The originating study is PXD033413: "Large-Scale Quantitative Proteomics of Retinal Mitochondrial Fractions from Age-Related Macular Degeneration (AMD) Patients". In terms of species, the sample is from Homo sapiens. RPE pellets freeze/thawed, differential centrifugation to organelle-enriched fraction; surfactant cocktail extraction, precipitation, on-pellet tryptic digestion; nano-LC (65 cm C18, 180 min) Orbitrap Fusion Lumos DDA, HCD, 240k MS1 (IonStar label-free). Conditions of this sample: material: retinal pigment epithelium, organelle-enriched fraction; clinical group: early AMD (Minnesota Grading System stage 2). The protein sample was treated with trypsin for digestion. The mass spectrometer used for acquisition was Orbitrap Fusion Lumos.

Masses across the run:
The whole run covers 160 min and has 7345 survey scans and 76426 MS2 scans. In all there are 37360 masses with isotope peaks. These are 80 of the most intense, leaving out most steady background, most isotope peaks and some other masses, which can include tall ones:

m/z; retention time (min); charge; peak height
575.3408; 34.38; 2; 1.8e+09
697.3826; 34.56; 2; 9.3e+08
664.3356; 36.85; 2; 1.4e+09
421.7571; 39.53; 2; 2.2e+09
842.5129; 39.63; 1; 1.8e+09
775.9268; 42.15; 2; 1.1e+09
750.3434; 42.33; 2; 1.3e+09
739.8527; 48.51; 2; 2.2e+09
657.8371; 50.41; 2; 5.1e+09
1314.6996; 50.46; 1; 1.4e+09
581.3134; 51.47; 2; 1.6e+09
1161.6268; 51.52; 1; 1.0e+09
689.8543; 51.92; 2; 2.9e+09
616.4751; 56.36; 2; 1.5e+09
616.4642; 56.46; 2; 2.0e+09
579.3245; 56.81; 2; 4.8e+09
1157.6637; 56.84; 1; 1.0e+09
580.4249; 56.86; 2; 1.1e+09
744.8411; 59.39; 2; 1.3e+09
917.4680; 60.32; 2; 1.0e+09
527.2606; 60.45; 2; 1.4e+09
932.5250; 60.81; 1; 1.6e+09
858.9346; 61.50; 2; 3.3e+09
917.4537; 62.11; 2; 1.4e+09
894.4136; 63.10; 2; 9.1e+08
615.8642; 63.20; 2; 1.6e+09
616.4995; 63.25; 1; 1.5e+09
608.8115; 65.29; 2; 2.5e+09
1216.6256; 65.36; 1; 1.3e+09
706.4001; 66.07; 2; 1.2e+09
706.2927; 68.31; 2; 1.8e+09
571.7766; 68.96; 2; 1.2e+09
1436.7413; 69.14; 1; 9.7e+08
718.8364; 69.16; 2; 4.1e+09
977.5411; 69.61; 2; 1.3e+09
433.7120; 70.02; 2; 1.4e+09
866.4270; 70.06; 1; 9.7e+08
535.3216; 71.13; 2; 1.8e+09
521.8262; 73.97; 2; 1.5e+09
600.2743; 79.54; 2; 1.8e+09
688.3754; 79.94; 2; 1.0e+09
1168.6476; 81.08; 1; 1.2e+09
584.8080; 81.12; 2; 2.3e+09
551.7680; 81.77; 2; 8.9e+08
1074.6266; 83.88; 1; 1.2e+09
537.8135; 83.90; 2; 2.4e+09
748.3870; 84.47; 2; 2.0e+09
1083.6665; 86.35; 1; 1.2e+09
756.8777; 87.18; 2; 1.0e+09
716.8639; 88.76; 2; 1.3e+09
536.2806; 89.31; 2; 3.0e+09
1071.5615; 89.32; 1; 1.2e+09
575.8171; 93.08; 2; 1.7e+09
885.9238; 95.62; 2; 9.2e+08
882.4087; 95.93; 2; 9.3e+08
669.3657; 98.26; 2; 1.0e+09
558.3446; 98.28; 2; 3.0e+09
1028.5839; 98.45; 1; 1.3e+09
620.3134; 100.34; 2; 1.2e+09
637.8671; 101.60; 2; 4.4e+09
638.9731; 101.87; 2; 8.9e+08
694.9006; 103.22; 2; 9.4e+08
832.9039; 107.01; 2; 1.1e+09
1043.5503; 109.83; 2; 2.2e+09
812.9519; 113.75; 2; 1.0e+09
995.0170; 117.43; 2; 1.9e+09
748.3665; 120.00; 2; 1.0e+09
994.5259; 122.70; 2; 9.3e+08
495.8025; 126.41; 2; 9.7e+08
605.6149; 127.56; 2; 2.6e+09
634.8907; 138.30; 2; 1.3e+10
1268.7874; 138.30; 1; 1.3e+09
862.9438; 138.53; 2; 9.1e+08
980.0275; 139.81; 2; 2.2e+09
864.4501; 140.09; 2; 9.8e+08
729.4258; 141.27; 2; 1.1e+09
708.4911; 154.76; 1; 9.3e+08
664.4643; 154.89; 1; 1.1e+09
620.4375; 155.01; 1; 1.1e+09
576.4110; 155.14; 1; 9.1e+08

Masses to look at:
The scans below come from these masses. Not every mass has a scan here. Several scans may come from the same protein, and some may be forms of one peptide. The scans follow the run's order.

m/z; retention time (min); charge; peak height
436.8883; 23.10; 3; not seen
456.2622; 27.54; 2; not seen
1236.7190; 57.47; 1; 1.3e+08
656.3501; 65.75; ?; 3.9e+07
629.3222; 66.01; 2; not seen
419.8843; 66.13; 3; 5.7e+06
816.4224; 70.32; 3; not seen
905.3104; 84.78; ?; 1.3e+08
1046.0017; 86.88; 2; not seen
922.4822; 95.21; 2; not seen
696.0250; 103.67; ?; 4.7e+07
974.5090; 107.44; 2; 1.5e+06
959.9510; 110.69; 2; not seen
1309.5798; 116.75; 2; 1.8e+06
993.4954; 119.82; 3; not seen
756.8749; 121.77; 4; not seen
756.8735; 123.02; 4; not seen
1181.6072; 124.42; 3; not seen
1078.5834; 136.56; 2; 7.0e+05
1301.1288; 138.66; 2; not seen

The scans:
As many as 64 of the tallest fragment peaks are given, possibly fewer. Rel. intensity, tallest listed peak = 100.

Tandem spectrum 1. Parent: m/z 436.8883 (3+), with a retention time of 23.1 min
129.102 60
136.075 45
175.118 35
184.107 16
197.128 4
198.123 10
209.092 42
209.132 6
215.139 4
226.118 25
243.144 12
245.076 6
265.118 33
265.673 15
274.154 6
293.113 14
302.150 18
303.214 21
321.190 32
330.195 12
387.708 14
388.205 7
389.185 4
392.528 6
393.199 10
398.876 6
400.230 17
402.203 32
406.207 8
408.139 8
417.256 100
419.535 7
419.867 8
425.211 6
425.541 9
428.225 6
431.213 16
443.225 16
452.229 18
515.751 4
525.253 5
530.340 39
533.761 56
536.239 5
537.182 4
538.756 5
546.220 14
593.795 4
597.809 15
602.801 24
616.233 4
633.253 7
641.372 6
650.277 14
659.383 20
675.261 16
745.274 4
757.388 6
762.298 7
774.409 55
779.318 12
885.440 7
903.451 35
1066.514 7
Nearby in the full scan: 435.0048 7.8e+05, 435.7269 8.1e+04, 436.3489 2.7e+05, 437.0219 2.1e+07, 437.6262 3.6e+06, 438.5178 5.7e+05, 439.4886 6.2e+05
Leading candidate: NKYEDEINKR (confident)
Peak identities:
129.102 60 ?
136.075 45 imm(Y)
175.118 35 y1
184.107 16 ?
197.128 4 ?
198.123 10 ?
209.092 42 ?
209.132 6 y3++
215.139 4 ?
226.118 25 b2-NH3
243.144 12 b2
245.076 6 int. ED
265.118 33 int. YE-CO
265.673 15 y4++
274.154 6 ?
293.113 14 int. YE
302.150 18 ?
303.214 21 y2
321.190 32 y5-H2O++
330.195 12 y5++
387.708 14 y6++
388.205 7 ?
389.185 4 b3-NH3
392.528 6 ?
393.199 10 ?
398.876 6 y9+++
400.230 17 y3-NH3
402.203 32 ?
406.207 8 b3
408.139 8 int. YED
417.256 100 y3
419.535 7 ?
419.867 8 ?
425.211 6 ?
425.541 9 ?
428.225 6 ?
431.213 16 parent-NH3+++
443.225 16 y7-H2O++
452.229 18 y7++
515.751 4 ?
525.253 5 y8-NH3++
530.340 39 y4
533.761 56 y8++
536.239 5 ?
537.182 4 int. YEDE
538.756 5 ?
546.220 14 ?
593.795 4 ?
597.809 15 y9++
602.801 24 ?
616.233 4 ?
633.253 7 b5-NH3
641.372 6 y5-H2O
650.277 14 b5
659.383 20 y5
675.261 16 ?
745.274 4 ?
757.388 6 y6-NH3
762.298 7 b6-NH3
774.409 55 y6
779.318 12 b6
885.440 7 y7-H2O
903.451 35 y7
1066.514 7 y8

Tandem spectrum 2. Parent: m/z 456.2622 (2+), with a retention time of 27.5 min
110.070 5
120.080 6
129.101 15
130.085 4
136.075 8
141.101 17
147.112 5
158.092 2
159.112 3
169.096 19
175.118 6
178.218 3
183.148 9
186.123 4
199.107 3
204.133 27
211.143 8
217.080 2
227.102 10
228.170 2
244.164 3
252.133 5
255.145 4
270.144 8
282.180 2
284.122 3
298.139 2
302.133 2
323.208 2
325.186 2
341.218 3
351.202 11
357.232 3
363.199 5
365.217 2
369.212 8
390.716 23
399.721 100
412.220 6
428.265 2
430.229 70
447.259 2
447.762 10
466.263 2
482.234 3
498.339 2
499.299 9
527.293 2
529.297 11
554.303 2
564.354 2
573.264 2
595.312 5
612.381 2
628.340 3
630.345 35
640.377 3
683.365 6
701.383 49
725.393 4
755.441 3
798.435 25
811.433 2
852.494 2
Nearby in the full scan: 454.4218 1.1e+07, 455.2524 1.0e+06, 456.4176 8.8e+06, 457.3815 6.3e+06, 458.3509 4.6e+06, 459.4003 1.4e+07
Leading candidate: IPATVPEGK (confident)
Peak identities:
110.070 5 ?
120.080 6 ?
129.101 15 y1-H2O
130.085 4 y1-NH3
136.075 8 ?
141.101 17 int. PA-CO
147.112 5 y1
158.092 2 ?
159.112 3 ?
169.096 19 int. PA
175.118 6 ?
178.218 3 ?
183.148 9 a2
186.123 4 y2-H2O
199.107 3 int. PE-CO
204.133 27 y2
211.143 8 b2
217.080 2 ?
227.102 10 int. PE
228.170 2 ?
244.164 3 ?
252.133 5 int. PAT-H2O
255.145 4 ?
270.144 8 int. PAT
282.180 2 b3
284.122 3 int. PEG
298.139 2 ?
302.133 2 ?
323.208 2 ?
325.186 2 ?
341.218 3 ?
351.202 11 ?
357.232 3 ?
363.199 5 ?
365.217 2 b4-H2O
369.212 8 int. PATV
390.716 23 y8-H2O++
399.721 100 y8++
412.220 6 y4-H2O
428.265 2 ?
430.229 70 y4
447.259 2 parent-H2O++
447.762 10 ?
466.263 2 int. PATVP
482.234 3 ?
498.339 2 ?
499.299 9 ?
527.293 2 ?
529.297 11 y5
554.303 2 ?
564.354 2 ?
573.264 2 ?
595.312 5 int. PATVPE
612.381 2 ?
628.340 3 ?
630.345 35 y6
640.377 3 ?
683.365 6 y7-H2O
701.383 49 y7
725.393 4 ?
755.441 3 ?
798.435 25 y8
811.433 2 ?
852.494 2 ?

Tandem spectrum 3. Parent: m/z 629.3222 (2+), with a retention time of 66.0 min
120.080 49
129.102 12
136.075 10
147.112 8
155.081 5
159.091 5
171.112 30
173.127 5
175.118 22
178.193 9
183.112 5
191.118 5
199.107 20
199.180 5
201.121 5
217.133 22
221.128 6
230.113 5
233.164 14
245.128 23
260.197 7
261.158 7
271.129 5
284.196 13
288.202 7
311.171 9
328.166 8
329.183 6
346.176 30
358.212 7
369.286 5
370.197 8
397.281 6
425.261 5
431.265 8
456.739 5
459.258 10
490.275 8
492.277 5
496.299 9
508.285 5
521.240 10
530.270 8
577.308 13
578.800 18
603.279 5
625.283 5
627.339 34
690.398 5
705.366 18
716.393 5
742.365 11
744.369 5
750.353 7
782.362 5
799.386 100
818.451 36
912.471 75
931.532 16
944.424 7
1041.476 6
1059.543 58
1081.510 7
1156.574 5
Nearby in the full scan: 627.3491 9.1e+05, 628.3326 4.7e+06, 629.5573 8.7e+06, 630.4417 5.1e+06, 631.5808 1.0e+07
Leading candidate: TPFLGDMAHIR (confident)
Peak identities:
120.080 49 imm(F)
129.102 12 ?
136.075 10 ?
147.112 8 ?
155.081 5 ?
159.091 5 ?
171.112 30 a2
173.127 5 ?
175.118 22 y1
178.193 9 ?
183.112 5 ?
191.118 5 ?
199.107 20 b2
199.180 5 ?
201.121 5 ?
217.133 22 int. PF-CO
221.128 6 ?
230.113 5 ?
233.164 14 int. FL-CO
245.128 23 int. PF
260.197 7 ?
261.158 7 int. FL
271.129 5 ?
284.196 13 ?
288.202 7 y2
311.171 9 ?
328.166 8 b3-H2O
329.183 6 ?
346.176 30 b3
358.212 7 int. PFL
369.286 5 ?
370.197 8 ?
397.281 6 ?
425.261 5 y3
431.265 8 a4
456.739 5 y8++
459.258 10 b4
490.275 8 ?
492.277 5 ?
496.299 9 y4
508.285 5 ?
521.240 10 ?
530.270 8 y9++
577.308 13 ?
578.800 18 y10++
603.279 5 ?
625.283 5 ?
627.339 34 y5
690.398 5 ?
705.366 18 ?
716.393 5 ?
742.365 11 y6
744.369 5 ?
750.353 7 ?
782.362 5 y7-NH3
799.386 100 y7
818.451 36 ?
912.471 75 y8
931.532 16 ?
944.424 7 ?
1041.476 6 ?
1059.543 58 y9
1081.510 7 ?
1156.574 5 ?

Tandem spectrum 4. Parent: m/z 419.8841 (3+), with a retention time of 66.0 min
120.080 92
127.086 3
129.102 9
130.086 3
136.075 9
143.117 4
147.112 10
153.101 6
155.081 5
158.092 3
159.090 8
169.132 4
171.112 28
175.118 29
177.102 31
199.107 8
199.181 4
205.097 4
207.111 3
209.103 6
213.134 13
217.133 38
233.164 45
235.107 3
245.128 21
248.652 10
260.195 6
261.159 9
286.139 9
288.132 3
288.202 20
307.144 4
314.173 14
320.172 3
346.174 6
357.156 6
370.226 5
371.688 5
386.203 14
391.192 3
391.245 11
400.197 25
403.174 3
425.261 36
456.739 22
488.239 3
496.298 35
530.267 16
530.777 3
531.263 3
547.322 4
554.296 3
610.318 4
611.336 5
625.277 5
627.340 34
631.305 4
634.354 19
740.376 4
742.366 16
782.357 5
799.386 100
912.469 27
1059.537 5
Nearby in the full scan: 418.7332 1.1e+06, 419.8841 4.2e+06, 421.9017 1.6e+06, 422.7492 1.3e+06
Same neutral mass as scan 3, at another charge and at about the same time. Shared peaks include scan 3's y4, y5, y6, y7, y8, y8++, y9 and y9++.
Leading candidate: TPFLGDMAHIR (confident)
Peak identities:
120.080 92 imm(F)
127.086 3 ?
129.102 9 ?
130.086 3 ?
136.075 9 ?
143.117 4 ?
147.112 10 ?
153.101 6 ?
155.081 5 ?
158.092 3 y1-NH3
159.090 8 ?
169.132 4 ?
171.112 28 a2
175.118 29 y1
177.102 31 ?
199.107 8 b2
199.181 4 ?
205.097 4 ?
207.111 3 ?
209.103 6 int. AH
213.134 13 y3++
217.133 38 int. PF-CO
233.164 45 int. FL-CO
235.107 3 ?
245.128 21 int. PF
248.652 10 y4++
260.195 6 ?
261.159 9 int. FL
286.139 9 int. LGD
288.132 3 ?
288.202 20 y2
307.144 4 ?
314.173 14 y5++
320.172 3 ?
346.174 6 b3
357.156 6 ?
370.226 5 ?
371.688 5 y6++
386.203 14 y10+++
391.192 3 y7-H2O++
391.245 11 ?
400.197 25 y7++
403.174 3 ?
425.261 36 y3
456.739 22 y8++
488.239 3 ?
496.298 35 y4
530.267 16 y9++
530.777 3 ?
531.263 3 ?
547.322 4 ?
554.296 3 ?
610.318 4 ?
611.336 5 ?
625.277 5 ?
627.340 34 y5
631.305 4 b6
634.354 19 ?
740.376 4 ?
742.366 16 y6
782.357 5 y7-NH3
799.386 100 y7
912.469 27 y8
1059.537 5 y9

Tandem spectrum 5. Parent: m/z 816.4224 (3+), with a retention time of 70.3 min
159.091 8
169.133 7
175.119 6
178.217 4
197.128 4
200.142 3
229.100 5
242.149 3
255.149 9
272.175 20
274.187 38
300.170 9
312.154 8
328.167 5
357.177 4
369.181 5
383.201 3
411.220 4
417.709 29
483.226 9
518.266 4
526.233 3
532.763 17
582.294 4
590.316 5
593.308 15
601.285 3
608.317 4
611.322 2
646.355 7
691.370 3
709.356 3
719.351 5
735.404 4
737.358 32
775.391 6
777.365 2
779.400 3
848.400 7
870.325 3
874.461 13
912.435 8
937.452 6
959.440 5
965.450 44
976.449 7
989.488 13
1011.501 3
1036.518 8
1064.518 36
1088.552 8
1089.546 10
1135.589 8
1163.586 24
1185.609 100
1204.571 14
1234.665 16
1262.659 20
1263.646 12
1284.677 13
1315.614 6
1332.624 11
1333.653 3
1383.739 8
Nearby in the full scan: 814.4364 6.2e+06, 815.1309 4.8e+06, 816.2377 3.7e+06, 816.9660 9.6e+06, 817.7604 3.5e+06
Leading candidate: RPEGPAEPMVVVPVDVEKEDVR (confident)
Peak identities:
159.091 8 ?
169.133 7 int. VP-CO
175.119 6 y1
178.217 4 ?
197.128 4 int. VP
200.142 3 ?
229.100 5 int. PM
242.149 3 ?
255.149 9 ?
272.175 20 ?
274.187 38 y2
300.170 9 ?
312.154 8 int. PVD
328.167 5 int. PMV
357.177 4 ?
369.181 5 b7++
383.201 3 b3
411.220 4 int. VPVD
417.709 29 b8++
483.226 9 b9++
518.266 4 ?
526.233 3 int. PAEPM
532.763 17 b10++
582.294 4 b11++
590.316 5 ?
593.308 15 y10++
601.285 3 ?
608.317 4 b6
611.322 2 ?
646.355 7 y5
691.370 3 ?
709.356 3 ?
719.351 5 b7-H2O
735.404 4 ?
737.358 32 b7
775.391 6 y6
777.365 2 ?
779.400 3 ?
848.400 7 ?
870.325 3 ?
874.461 13 y7
912.435 8 ?
937.452 6 a9
959.440 5 ?
965.450 44 b9
976.449 7 ?
989.488 13 y8
1011.501 3 ?
1036.518 8 a10
1064.518 36 b10
1088.552 8 y9
1089.546 10 ?
1135.589 8 a11
1163.586 24 b11
1185.609 100 y10
1204.571 14 ?
1234.665 16 a12
1262.659 20 b12
1263.646 12 ?
1284.677 13 y11
1315.614 6 ?
1332.624 11 ?
1333.653 3 ?
1383.739 8 y12

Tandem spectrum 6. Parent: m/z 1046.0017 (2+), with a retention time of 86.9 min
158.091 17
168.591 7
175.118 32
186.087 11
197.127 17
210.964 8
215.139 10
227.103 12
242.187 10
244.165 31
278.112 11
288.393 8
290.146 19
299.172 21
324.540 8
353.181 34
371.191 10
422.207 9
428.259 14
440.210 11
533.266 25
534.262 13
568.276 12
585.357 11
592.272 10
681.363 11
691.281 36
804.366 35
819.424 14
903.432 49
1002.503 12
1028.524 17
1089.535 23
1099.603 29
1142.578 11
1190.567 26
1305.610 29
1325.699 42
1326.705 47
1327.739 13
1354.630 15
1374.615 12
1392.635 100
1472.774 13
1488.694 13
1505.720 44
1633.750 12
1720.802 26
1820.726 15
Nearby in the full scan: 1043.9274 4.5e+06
Leading candidate: ELQSQISDTSVVLSMD[Dehydrated]NSR (tentative) or ELQSQISDTSVVLSMDNS[Dehydrated]R (doubtful) or ELQSQISDTSVVLS[Dehydrated]MDNSR (doubtful)
Peak identities for the leading candidate:
158.091 17 y1-NH3
168.591 7 ?
175.118 32 y1
186.087 11 ?
197.127 17 ?
210.964 8 ?
215.139 10 a2
227.103 12 ?
242.187 10 ?
244.165 31 ?
278.112 11 ?
288.393 8 ?
290.146 19 ?
299.172 21 ?
324.540 8 ?
353.181 34 b3-H2O
371.191 10 b3
422.207 9 ?
428.259 14 ?
440.210 11 b4-H2O
533.266 25 ?
534.262 13 ?
568.276 12 b5-H2O
585.357 11 ?
592.272 10 ?
681.363 11 b6-H2O
691.281 36 y6
804.366 35 y7
819.424 14 ?
903.432 49 y8
1002.503 12 y9
1028.524 17 ?
1089.535 23 y10
1099.603 29 ?
1142.578 11 ?
1190.567 26 y11
1305.610 29 y12
1325.699 42 ?
1326.705 47 ?
1327.739 13 ?
1354.630 15 ?
1374.615 12 y13-H2O
1392.635 100 y13
1472.774 13 ?
1488.694 13 y14-NH3
1505.720 44 y14
1633.750 12 ?
1720.802 26 y16
1820.726 15 ?

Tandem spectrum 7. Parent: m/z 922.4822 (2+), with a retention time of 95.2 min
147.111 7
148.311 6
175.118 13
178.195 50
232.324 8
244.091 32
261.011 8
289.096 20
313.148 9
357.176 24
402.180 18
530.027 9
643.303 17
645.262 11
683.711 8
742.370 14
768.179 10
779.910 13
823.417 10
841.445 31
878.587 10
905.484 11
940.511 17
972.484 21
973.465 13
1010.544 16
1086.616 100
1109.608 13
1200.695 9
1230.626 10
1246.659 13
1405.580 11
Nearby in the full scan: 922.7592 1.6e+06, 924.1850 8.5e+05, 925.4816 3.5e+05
Leading candidate: NELC[Carbamidomethyl]QLPPEGYVVVVK (fairly confident)
Peak identities:
147.111 7 y1
148.311 6 ?
175.118 13 ?
178.195 50 ?
232.324 8 ?
244.091 32 b2
261.011 8 ?
289.096 20 ?
313.148 9 ?
357.176 24 b3
402.180 18 int. LC[Carbamidomethyl]Q
530.027 9 ?
643.303 17 int. PPEGYV
645.262 11 b5
683.711 8 ?
742.370 14 ?
768.179 10 ?
779.910 13 ?
823.417 10 ?
841.445 31 ?
878.587 10 ?
905.484 11 ?
940.511 17 ?
972.484 21 ?
973.465 13 ?
1010.544 16 ?
1086.616 100 y10
1109.608 13 ?
1200.695 9 ?
1230.626 10 ?
1246.659 13 ?
1405.580 11 ?

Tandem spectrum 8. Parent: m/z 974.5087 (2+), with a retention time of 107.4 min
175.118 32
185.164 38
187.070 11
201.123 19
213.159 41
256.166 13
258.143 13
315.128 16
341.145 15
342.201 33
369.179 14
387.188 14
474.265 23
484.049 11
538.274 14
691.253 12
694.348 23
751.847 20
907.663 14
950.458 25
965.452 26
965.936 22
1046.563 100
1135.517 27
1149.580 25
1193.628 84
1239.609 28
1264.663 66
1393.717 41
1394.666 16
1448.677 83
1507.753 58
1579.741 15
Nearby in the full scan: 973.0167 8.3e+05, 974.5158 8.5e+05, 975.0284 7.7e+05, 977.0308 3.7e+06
Leading candidate: LVEVNEAFAPQYLAVER (confident)
Peak identities:
175.118 32 y1
185.164 38 a2
187.070 11 ?
201.123 19 ?
213.159 41 b2
256.166 13 ?
258.143 13 ?
315.128 16 int. NEA
341.145 15 ?
342.201 33 b3
369.179 14 ?
387.188 14 ?
474.265 23 y4
484.049 11 ?
538.274 14 ?
691.253 12 ?
694.348 23 ?
751.847 20 ?
907.663 14 ?
950.458 25 ?
965.452 26 ?
965.936 22 ?
1046.563 100 y9
1135.517 27 ?
1149.580 25 ?
1193.628 84 y10
1239.609 28 ?
1264.663 66 y11
1393.717 41 y12
1394.666 16 ?
1448.677 83 ?
1507.753 58 y13
1579.741 15 ?

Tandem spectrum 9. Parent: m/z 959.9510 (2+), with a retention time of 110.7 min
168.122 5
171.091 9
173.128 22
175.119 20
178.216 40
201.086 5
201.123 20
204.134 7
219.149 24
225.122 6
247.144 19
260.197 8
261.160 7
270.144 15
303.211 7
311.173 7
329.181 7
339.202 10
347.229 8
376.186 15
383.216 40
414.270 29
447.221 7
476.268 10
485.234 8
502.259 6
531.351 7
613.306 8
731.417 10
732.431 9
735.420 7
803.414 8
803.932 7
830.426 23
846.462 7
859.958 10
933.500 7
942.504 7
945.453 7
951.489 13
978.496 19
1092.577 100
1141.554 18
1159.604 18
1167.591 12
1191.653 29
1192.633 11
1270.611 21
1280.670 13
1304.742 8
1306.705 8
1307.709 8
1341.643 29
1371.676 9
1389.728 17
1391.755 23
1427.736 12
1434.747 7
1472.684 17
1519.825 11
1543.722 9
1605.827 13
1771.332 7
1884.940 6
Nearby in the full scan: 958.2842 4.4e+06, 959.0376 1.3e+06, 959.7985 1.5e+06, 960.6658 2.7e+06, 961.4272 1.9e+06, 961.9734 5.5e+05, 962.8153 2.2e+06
Leading candidate: FVEAMAEYNEAQTLFR (confident)
Peak identities:
168.122 5 ?
171.091 9 ?
173.128 22 ?
175.119 20 y1
178.216 40 ?
201.086 5 ?
201.123 20 ?
204.134 7 ?
219.149 24 a2
225.122 6 ?
247.144 19 b2
260.197 8 ?
261.160 7 ?
270.144 15 ?
303.211 7 ?
311.173 7 ?
329.181 7 ?
339.202 10 ?
347.229 8 ?
376.186 15 b3
383.216 40 ?
414.270 29 ?
447.221 7 b4
476.268 10 ?
485.234 8 ?
502.259 6 ?
531.351 7 ?
613.306 8 ?
731.417 10 ?
732.431 9 ?
735.420 7 y6
803.414 8 ?
803.932 7 ?
830.426 23 ?
846.462 7 ?
859.958 10 ?
933.500 7 ?
942.504 7 ?
945.453 7 ?
951.489 13 ?
978.496 19 y8
1092.577 100 ?
1141.554 18 y9
1159.604 18 ?
1167.591 12 ?
1191.653 29 ?
1192.633 11 ?
1270.611 21 y10
1280.670 13 ?
1304.742 8 ?
1306.705 8 ?
1307.709 8 ?
1341.643 29 y11
1371.676 9 ?
1389.728 17 ?
1391.755 23 ?
1427.736 12 ?
1434.747 7 ?
1472.684 17 y12
1519.825 11 ?
1543.722 9 y13
1605.827 13 ?
1771.332 7 ?
1884.940 6 ?
Probable co-eluting peptide: SIISETSNKIDAEIASLK (2+, m/z 960.02): b2 201.123, y2 260.197, y3 347.229, y5 531.351, y8 846.462, y15 1605.827

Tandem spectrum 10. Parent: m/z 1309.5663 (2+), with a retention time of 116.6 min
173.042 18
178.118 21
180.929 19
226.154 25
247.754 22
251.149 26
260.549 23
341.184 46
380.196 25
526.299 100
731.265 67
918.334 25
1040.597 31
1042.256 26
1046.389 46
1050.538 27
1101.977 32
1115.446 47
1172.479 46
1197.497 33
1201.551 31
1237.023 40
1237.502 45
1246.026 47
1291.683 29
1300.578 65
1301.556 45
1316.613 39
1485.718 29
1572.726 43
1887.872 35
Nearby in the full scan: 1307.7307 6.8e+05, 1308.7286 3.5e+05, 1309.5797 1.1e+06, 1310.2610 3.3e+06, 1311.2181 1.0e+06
Leading candidate: KPDC[Carbamidomethyl]DDWESGLNAMEC[Carbamidomethyl]ALHLEK (fairly confident)
Peak identities:
173.042 18 ?
178.118 21 ?
180.929 19 ?
226.154 25 b2
247.754 22 ?
251.149 26 int. LH
260.549 23 ?
341.184 46 b3
380.196 25 ?
526.299 100 y4
731.265 67 b6
918.334 25 ?
1040.597 31 ?
1042.256 26 ?
1046.389 46 b8
1050.538 27 ?
1101.977 32 ?
1115.446 47 b19++
1172.479 46 ?
1197.497 33 ?
1201.551 31 y10
1237.023 40 y21-NH3++
1237.502 45 ?
1246.026 47 ?
1291.683 29 ?
1300.578 65 parent-H2O++
1301.556 45 ?
1316.613 39 ?
1485.718 29 y13
1572.726 43 y14
1887.872 35 y16

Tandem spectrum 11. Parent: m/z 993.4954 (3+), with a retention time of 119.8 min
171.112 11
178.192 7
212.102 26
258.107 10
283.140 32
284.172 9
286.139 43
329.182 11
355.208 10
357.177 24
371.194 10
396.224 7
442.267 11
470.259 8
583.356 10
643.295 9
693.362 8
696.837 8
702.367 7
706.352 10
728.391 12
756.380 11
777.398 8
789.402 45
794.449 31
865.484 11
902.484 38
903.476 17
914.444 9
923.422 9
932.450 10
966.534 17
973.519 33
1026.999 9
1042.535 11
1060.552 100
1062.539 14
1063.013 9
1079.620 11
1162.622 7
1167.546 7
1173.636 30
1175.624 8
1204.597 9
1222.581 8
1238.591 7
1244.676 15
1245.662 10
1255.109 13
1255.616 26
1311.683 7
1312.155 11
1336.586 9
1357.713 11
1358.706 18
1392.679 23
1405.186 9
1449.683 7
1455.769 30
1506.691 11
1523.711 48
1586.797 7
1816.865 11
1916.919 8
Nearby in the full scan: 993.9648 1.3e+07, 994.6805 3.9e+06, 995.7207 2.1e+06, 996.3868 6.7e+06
Leading candidate: VADALTNAVAHVDDMPNALSALSD[Dehydrated]LHAHK (fairly confident)
Peak identities:
171.112 11 b2
178.192 7 ?
212.102 26 int. PN
258.107 10 int. ADA
283.140 32 int. PNA
284.172 9 y2
286.139 43 b3
329.182 11 a4
355.208 10 y3
357.177 24 b4
371.194 10 int. ADAL
396.224 7 int. PNAL
442.267 11 a5
470.259 8 b5
583.356 10 ?
643.295 9 ?
693.362 8 ?
696.837 8 b14++
702.367 7 y6
706.352 10 ?
728.391 12 y14++
756.380 11 b8
777.398 8 ?
789.402 45 y7
794.449 31 ?
865.484 11 ?
902.484 38 y8
903.476 17 ?
914.444 9 ?
923.422 9 ?
932.450 10 ?
966.534 17 ?
973.519 33 y9
1026.999 9 y19++
1042.535 11 y10-H2O
1060.552 100 y10
1062.539 14 ?
1063.013 9 ?
1079.620 11 ?
1162.622 7 b12
1167.546 7 ?
1173.636 30 y11
1175.624 8 ?
1204.597 9 y23++
1222.581 8 ?
1238.591 7 ?
1244.676 15 y12
1245.662 10 ?
1255.109 13 y24++
1255.616 26 y24++ iso1
1311.683 7 ?
1312.155 11 ?
1336.586 9 ?
1357.713 11 ?
1358.706 18 y13
1392.679 23 b14
1405.186 9 ?
1449.683 7 ?
1455.769 30 y14
1506.691 11 b15-NH3
1523.711 48 b15
1586.797 7 y15
1816.865 11 y17
1916.919 8 ?

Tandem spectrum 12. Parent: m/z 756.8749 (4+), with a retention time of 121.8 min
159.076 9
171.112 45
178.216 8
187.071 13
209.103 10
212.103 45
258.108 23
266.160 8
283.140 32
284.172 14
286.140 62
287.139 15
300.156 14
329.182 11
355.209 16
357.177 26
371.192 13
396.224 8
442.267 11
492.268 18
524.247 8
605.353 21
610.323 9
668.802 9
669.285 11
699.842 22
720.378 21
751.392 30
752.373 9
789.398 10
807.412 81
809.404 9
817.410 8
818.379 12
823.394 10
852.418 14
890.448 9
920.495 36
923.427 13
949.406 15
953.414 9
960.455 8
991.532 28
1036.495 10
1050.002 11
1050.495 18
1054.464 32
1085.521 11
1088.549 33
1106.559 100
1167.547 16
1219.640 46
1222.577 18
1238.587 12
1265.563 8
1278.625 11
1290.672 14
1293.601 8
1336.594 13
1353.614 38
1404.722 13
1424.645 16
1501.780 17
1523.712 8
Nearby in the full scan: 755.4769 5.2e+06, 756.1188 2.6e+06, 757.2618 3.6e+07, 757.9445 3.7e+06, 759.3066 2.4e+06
Against scan 11, the neutral mass is about 46.01 Da heavier. The peaks in common include that scan's b2, b3, b4, b15, y2 and y3. Shifted by that mass: scan 11's y10 to 1106.559, y11 to 1219.640, y12 to 1290.672, y13 to 1404.722, y14 to 1501.780.
Leading candidate: VADALTNAVAHVDDMPNALS[Formyl]ALSDLHAHK (fairly confident)
Peak identities:
159.076 9 int. AD-CO
171.112 45 b2
178.216 8 ?
187.071 13 int. AD
209.103 10 int. AH
212.103 45 int. PN
258.108 23 int. ADA
266.160 8 y2-H2O
283.140 32 int. PNA
284.172 14 y2
286.140 62 b3
287.139 15 ?
300.156 14 int. DAL
329.182 11 a4
355.209 16 y3
357.177 26 b4
371.192 13 int. ADAL
396.224 8 int. PNAL
442.267 11 ?
492.268 18 y4
524.247 8 ?
605.353 21 y5
610.323 9 y11++
668.802 9 ?
669.285 11 ?
699.842 22 ?
720.378 21 y6
751.392 30 y14++
752.373 9 parent-H2O++++
789.398 10 y7-H2O
807.412 81 y7
809.404 9 ?
817.410 8 ?
818.379 12 ?
823.394 10 ?
852.418 14 y24+++
890.448 9 ?
920.495 36 y8
923.427 13 y17-NH3++
949.406 15 ?
953.414 9 ?
960.455 8 ?
991.532 28 y9
1036.495 10 ?
1050.002 11 y19++
1050.495 18 y19++ iso1
1054.464 32 ?
1085.521 11 y20++
1088.549 33 y10-H2O
1106.559 100 y10
1167.547 16 ?
1219.640 46 y11
1222.577 18 ?
1238.587 12 ?
1265.563 8 ?
1278.625 11 ?
1290.672 14 y12
1293.601 8 ?
1336.594 13 ?
1353.614 38 ?
1404.722 13 y13
1424.645 16 ?
1501.780 17 y14
1523.712 8 b15

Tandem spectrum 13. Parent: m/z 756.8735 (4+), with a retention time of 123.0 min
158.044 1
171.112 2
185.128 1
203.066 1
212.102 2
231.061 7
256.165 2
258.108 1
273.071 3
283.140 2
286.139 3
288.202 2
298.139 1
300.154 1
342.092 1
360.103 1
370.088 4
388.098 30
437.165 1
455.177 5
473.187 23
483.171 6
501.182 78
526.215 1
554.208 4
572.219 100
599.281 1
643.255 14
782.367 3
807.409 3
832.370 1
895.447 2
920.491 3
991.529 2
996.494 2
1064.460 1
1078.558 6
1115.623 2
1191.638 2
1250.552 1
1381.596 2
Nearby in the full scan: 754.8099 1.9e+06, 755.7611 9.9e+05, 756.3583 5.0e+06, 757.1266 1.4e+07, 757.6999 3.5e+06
Leading candidate: VADALT[Formyl]NAVAHVDDMPNALSALSDLHAHK (doubtful)
Peak identities:
158.044 1 ?
171.112 2 b2
185.128 1 ?
203.066 1 ?
212.102 2 ?
231.061 7 ?
256.165 2 ?
258.108 1 ?
273.071 3 ?
283.140 2 ?
286.139 3 b3
288.202 2 ?
298.139 1 ?
300.154 1 ?
342.092 1 ?
360.103 1 ?
370.088 4 ?
388.098 30 ?
437.165 1 ?
455.177 5 ?
473.187 23 ?
483.171 6 ?
501.182 78 ?
526.215 1 ?
554.208 4 ?
572.219 100 ?
599.281 1 ?
643.255 14 ?
782.367 3 ?
807.409 3 y7
832.370 1 ?
895.447 2 ?
920.491 3 y8
991.529 2 y9
996.494 2 ?
1064.460 1 ?
1078.558 6 y10
1115.623 2 ?
1191.638 2 y11
1250.552 1 ?
1381.596 2 ?

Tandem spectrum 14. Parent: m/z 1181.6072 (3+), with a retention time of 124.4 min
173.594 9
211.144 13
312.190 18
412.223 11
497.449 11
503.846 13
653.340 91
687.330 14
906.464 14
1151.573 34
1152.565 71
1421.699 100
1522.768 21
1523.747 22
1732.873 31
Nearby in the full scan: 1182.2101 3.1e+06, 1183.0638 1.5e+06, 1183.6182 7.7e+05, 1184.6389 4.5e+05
Leading candidate: ESQLAHIKDEPPPLSPAPLTPATPSSLDPFFSR (tentative)
Peak identities:
173.594 9 ?
211.144 13 int. PL
312.190 18 int. PLT
412.223 11 ?
497.449 11 ?
503.846 13 ?
653.340 91 y5
687.330 14 ?
906.464 14 ?
1151.573 34 b10
1152.565 71 y10
1421.699 100 y13
1522.768 21 y14
1523.747 22 ?
1732.873 31 y16

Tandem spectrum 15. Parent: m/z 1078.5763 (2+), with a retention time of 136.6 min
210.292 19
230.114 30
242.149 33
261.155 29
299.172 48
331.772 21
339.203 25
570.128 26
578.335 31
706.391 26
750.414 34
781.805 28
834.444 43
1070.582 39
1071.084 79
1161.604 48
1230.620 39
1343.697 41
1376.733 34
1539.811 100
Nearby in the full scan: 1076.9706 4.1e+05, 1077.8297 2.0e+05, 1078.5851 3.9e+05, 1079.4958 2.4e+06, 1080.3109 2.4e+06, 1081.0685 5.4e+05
Leading candidate: LQSNPLQHLFEVYVQVNK (tentative)
Peak identities:
210.292 19 ?
230.114 30 ?
242.149 33 b2
261.155 29 y2
299.172 48 ?
331.772 21 ?
339.203 25 ?
570.128 26 ?
578.335 31 ?
706.391 26 ?
750.414 34 y6
781.805 28 ?
834.444 43 ?
1070.582 39 ?
1071.084 79 ?
1161.604 48 b10-NH3
1230.620 39 ?
1343.697 41 ?
1376.733 34 ?
1539.811 100 ?

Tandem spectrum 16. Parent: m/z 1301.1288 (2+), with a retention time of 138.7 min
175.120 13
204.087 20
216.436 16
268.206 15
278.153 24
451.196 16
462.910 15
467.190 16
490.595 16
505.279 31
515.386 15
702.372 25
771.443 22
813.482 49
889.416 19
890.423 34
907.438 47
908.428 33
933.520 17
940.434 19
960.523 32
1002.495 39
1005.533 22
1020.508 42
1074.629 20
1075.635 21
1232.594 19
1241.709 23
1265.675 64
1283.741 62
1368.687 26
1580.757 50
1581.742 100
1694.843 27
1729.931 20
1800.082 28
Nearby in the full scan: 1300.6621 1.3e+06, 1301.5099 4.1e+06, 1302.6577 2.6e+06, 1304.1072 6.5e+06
Leading candidate: AFSYLSHTIPDFTDNC[Carbamidomethyl]LINIMK with an M+1 precursor (fairly confident)
Peak identities:
175.120 13 ?
204.087 20 ?
216.436 16 ?
268.206 15 ?
278.153 24 y2
451.196 16 b4-H2O
462.910 15 ?
467.190 16 ?
490.595 16 ?
505.279 31 y4
515.386 15 ?
702.372 25 ?
771.443 22 ?
813.482 49 ?
889.416 19 b8-H2O
890.423 34 b8-H2O iso1
907.438 47 b8
908.428 33 ?
933.520 17 ?
940.434 19 ?
960.523 32 ?
1002.495 39 b9-H2O
1005.533 22 y8
1020.508 42 b9
1074.629 20 ?
1075.635 21 ?
1232.594 19 b11
1241.709 23 ?
1265.675 64 ?
1283.741 62 ?
1368.687 26 y11
1580.757 50 y13
1581.742 100 ?
1694.843 27 ?
1729.931 20 ?
1800.082 28 ?

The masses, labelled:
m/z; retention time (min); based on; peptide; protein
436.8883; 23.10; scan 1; NKYEDEINKR; KRT8 (or a close relative)
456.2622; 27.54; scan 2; IPATVPEGK; BCO1
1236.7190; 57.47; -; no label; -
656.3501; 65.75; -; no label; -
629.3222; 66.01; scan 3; TPFLGDMAHIR; NT5DC2
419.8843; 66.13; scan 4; TPFLGDMAHIR; NT5DC2
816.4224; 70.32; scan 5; RPEGPAEPMVVVPVDVEKEDVR; PTK2B
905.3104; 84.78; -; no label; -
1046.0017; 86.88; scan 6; ELQSQISDTSVVLSMD[Dehydrated]NSR (site uncertain); KRT8 (or a close relative)
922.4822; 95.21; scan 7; NELC[Carbamidomethyl]QLPPEGYVVVVK; PTK2B
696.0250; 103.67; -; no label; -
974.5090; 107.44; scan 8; LVEVNEAFAPQYLAVER; ACAA2
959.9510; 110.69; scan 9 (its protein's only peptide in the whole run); FVEAMAEYNEAQTLFR; STX2 (rests on one peptide)
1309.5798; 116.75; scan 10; KPDC[Carbamidomethyl]DDWESGLNAMEC[Carbamidomethyl]ALHLEK; FTH1
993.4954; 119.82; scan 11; VADALTNAVAHVDDMPNALSALSD[Dehydrated]LHAHK; HBA1 (or a close relative)
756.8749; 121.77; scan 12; VADALTNAVAHVDDMPNALS[Formyl]ALSDLHAHK; HBA1 (or a close relative)
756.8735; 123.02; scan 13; VADALT[Formyl]NAVAHVDDMPNALSALSDLHAHK (only a guess); HBA1 (or a close relative), if the peptide is right
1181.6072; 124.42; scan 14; ESQLAHIKDEPPPLSPAPLTPATPSSLDPFFSR (uncertain); HUWE1, if the peptide is right
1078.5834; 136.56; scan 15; LQSNPLQHLFEVYVQVNK (uncertain); RARS2, if the peptide is right
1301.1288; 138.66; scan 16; AFSYLSHTIPDFTDNC[Carbamidomethyl]LINIMK with an M+1 precursor; BCO1

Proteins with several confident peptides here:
- Scans 1 and 6: 2 peptides of Keratin, type II cytoskeletal 8 (KRT8, P05787). These scans cover residues 177-186 and 234-252 of its 483 residues. Each could also come from a close relative.
- Scans 2 and 16: 2 peptides of Beta,beta-carotene 15,15'-dioxygenase (BCO1, Q9HAY6). These scans cover residues 109-130 and 201-209 of its 547 residues.
- Scans 5 and 7: 2 peptides of Protein-tyrosine kinase 2-beta (PTK2B, Q14289). These scans cover residues 18-39 and 896-911 of its 1009 residues.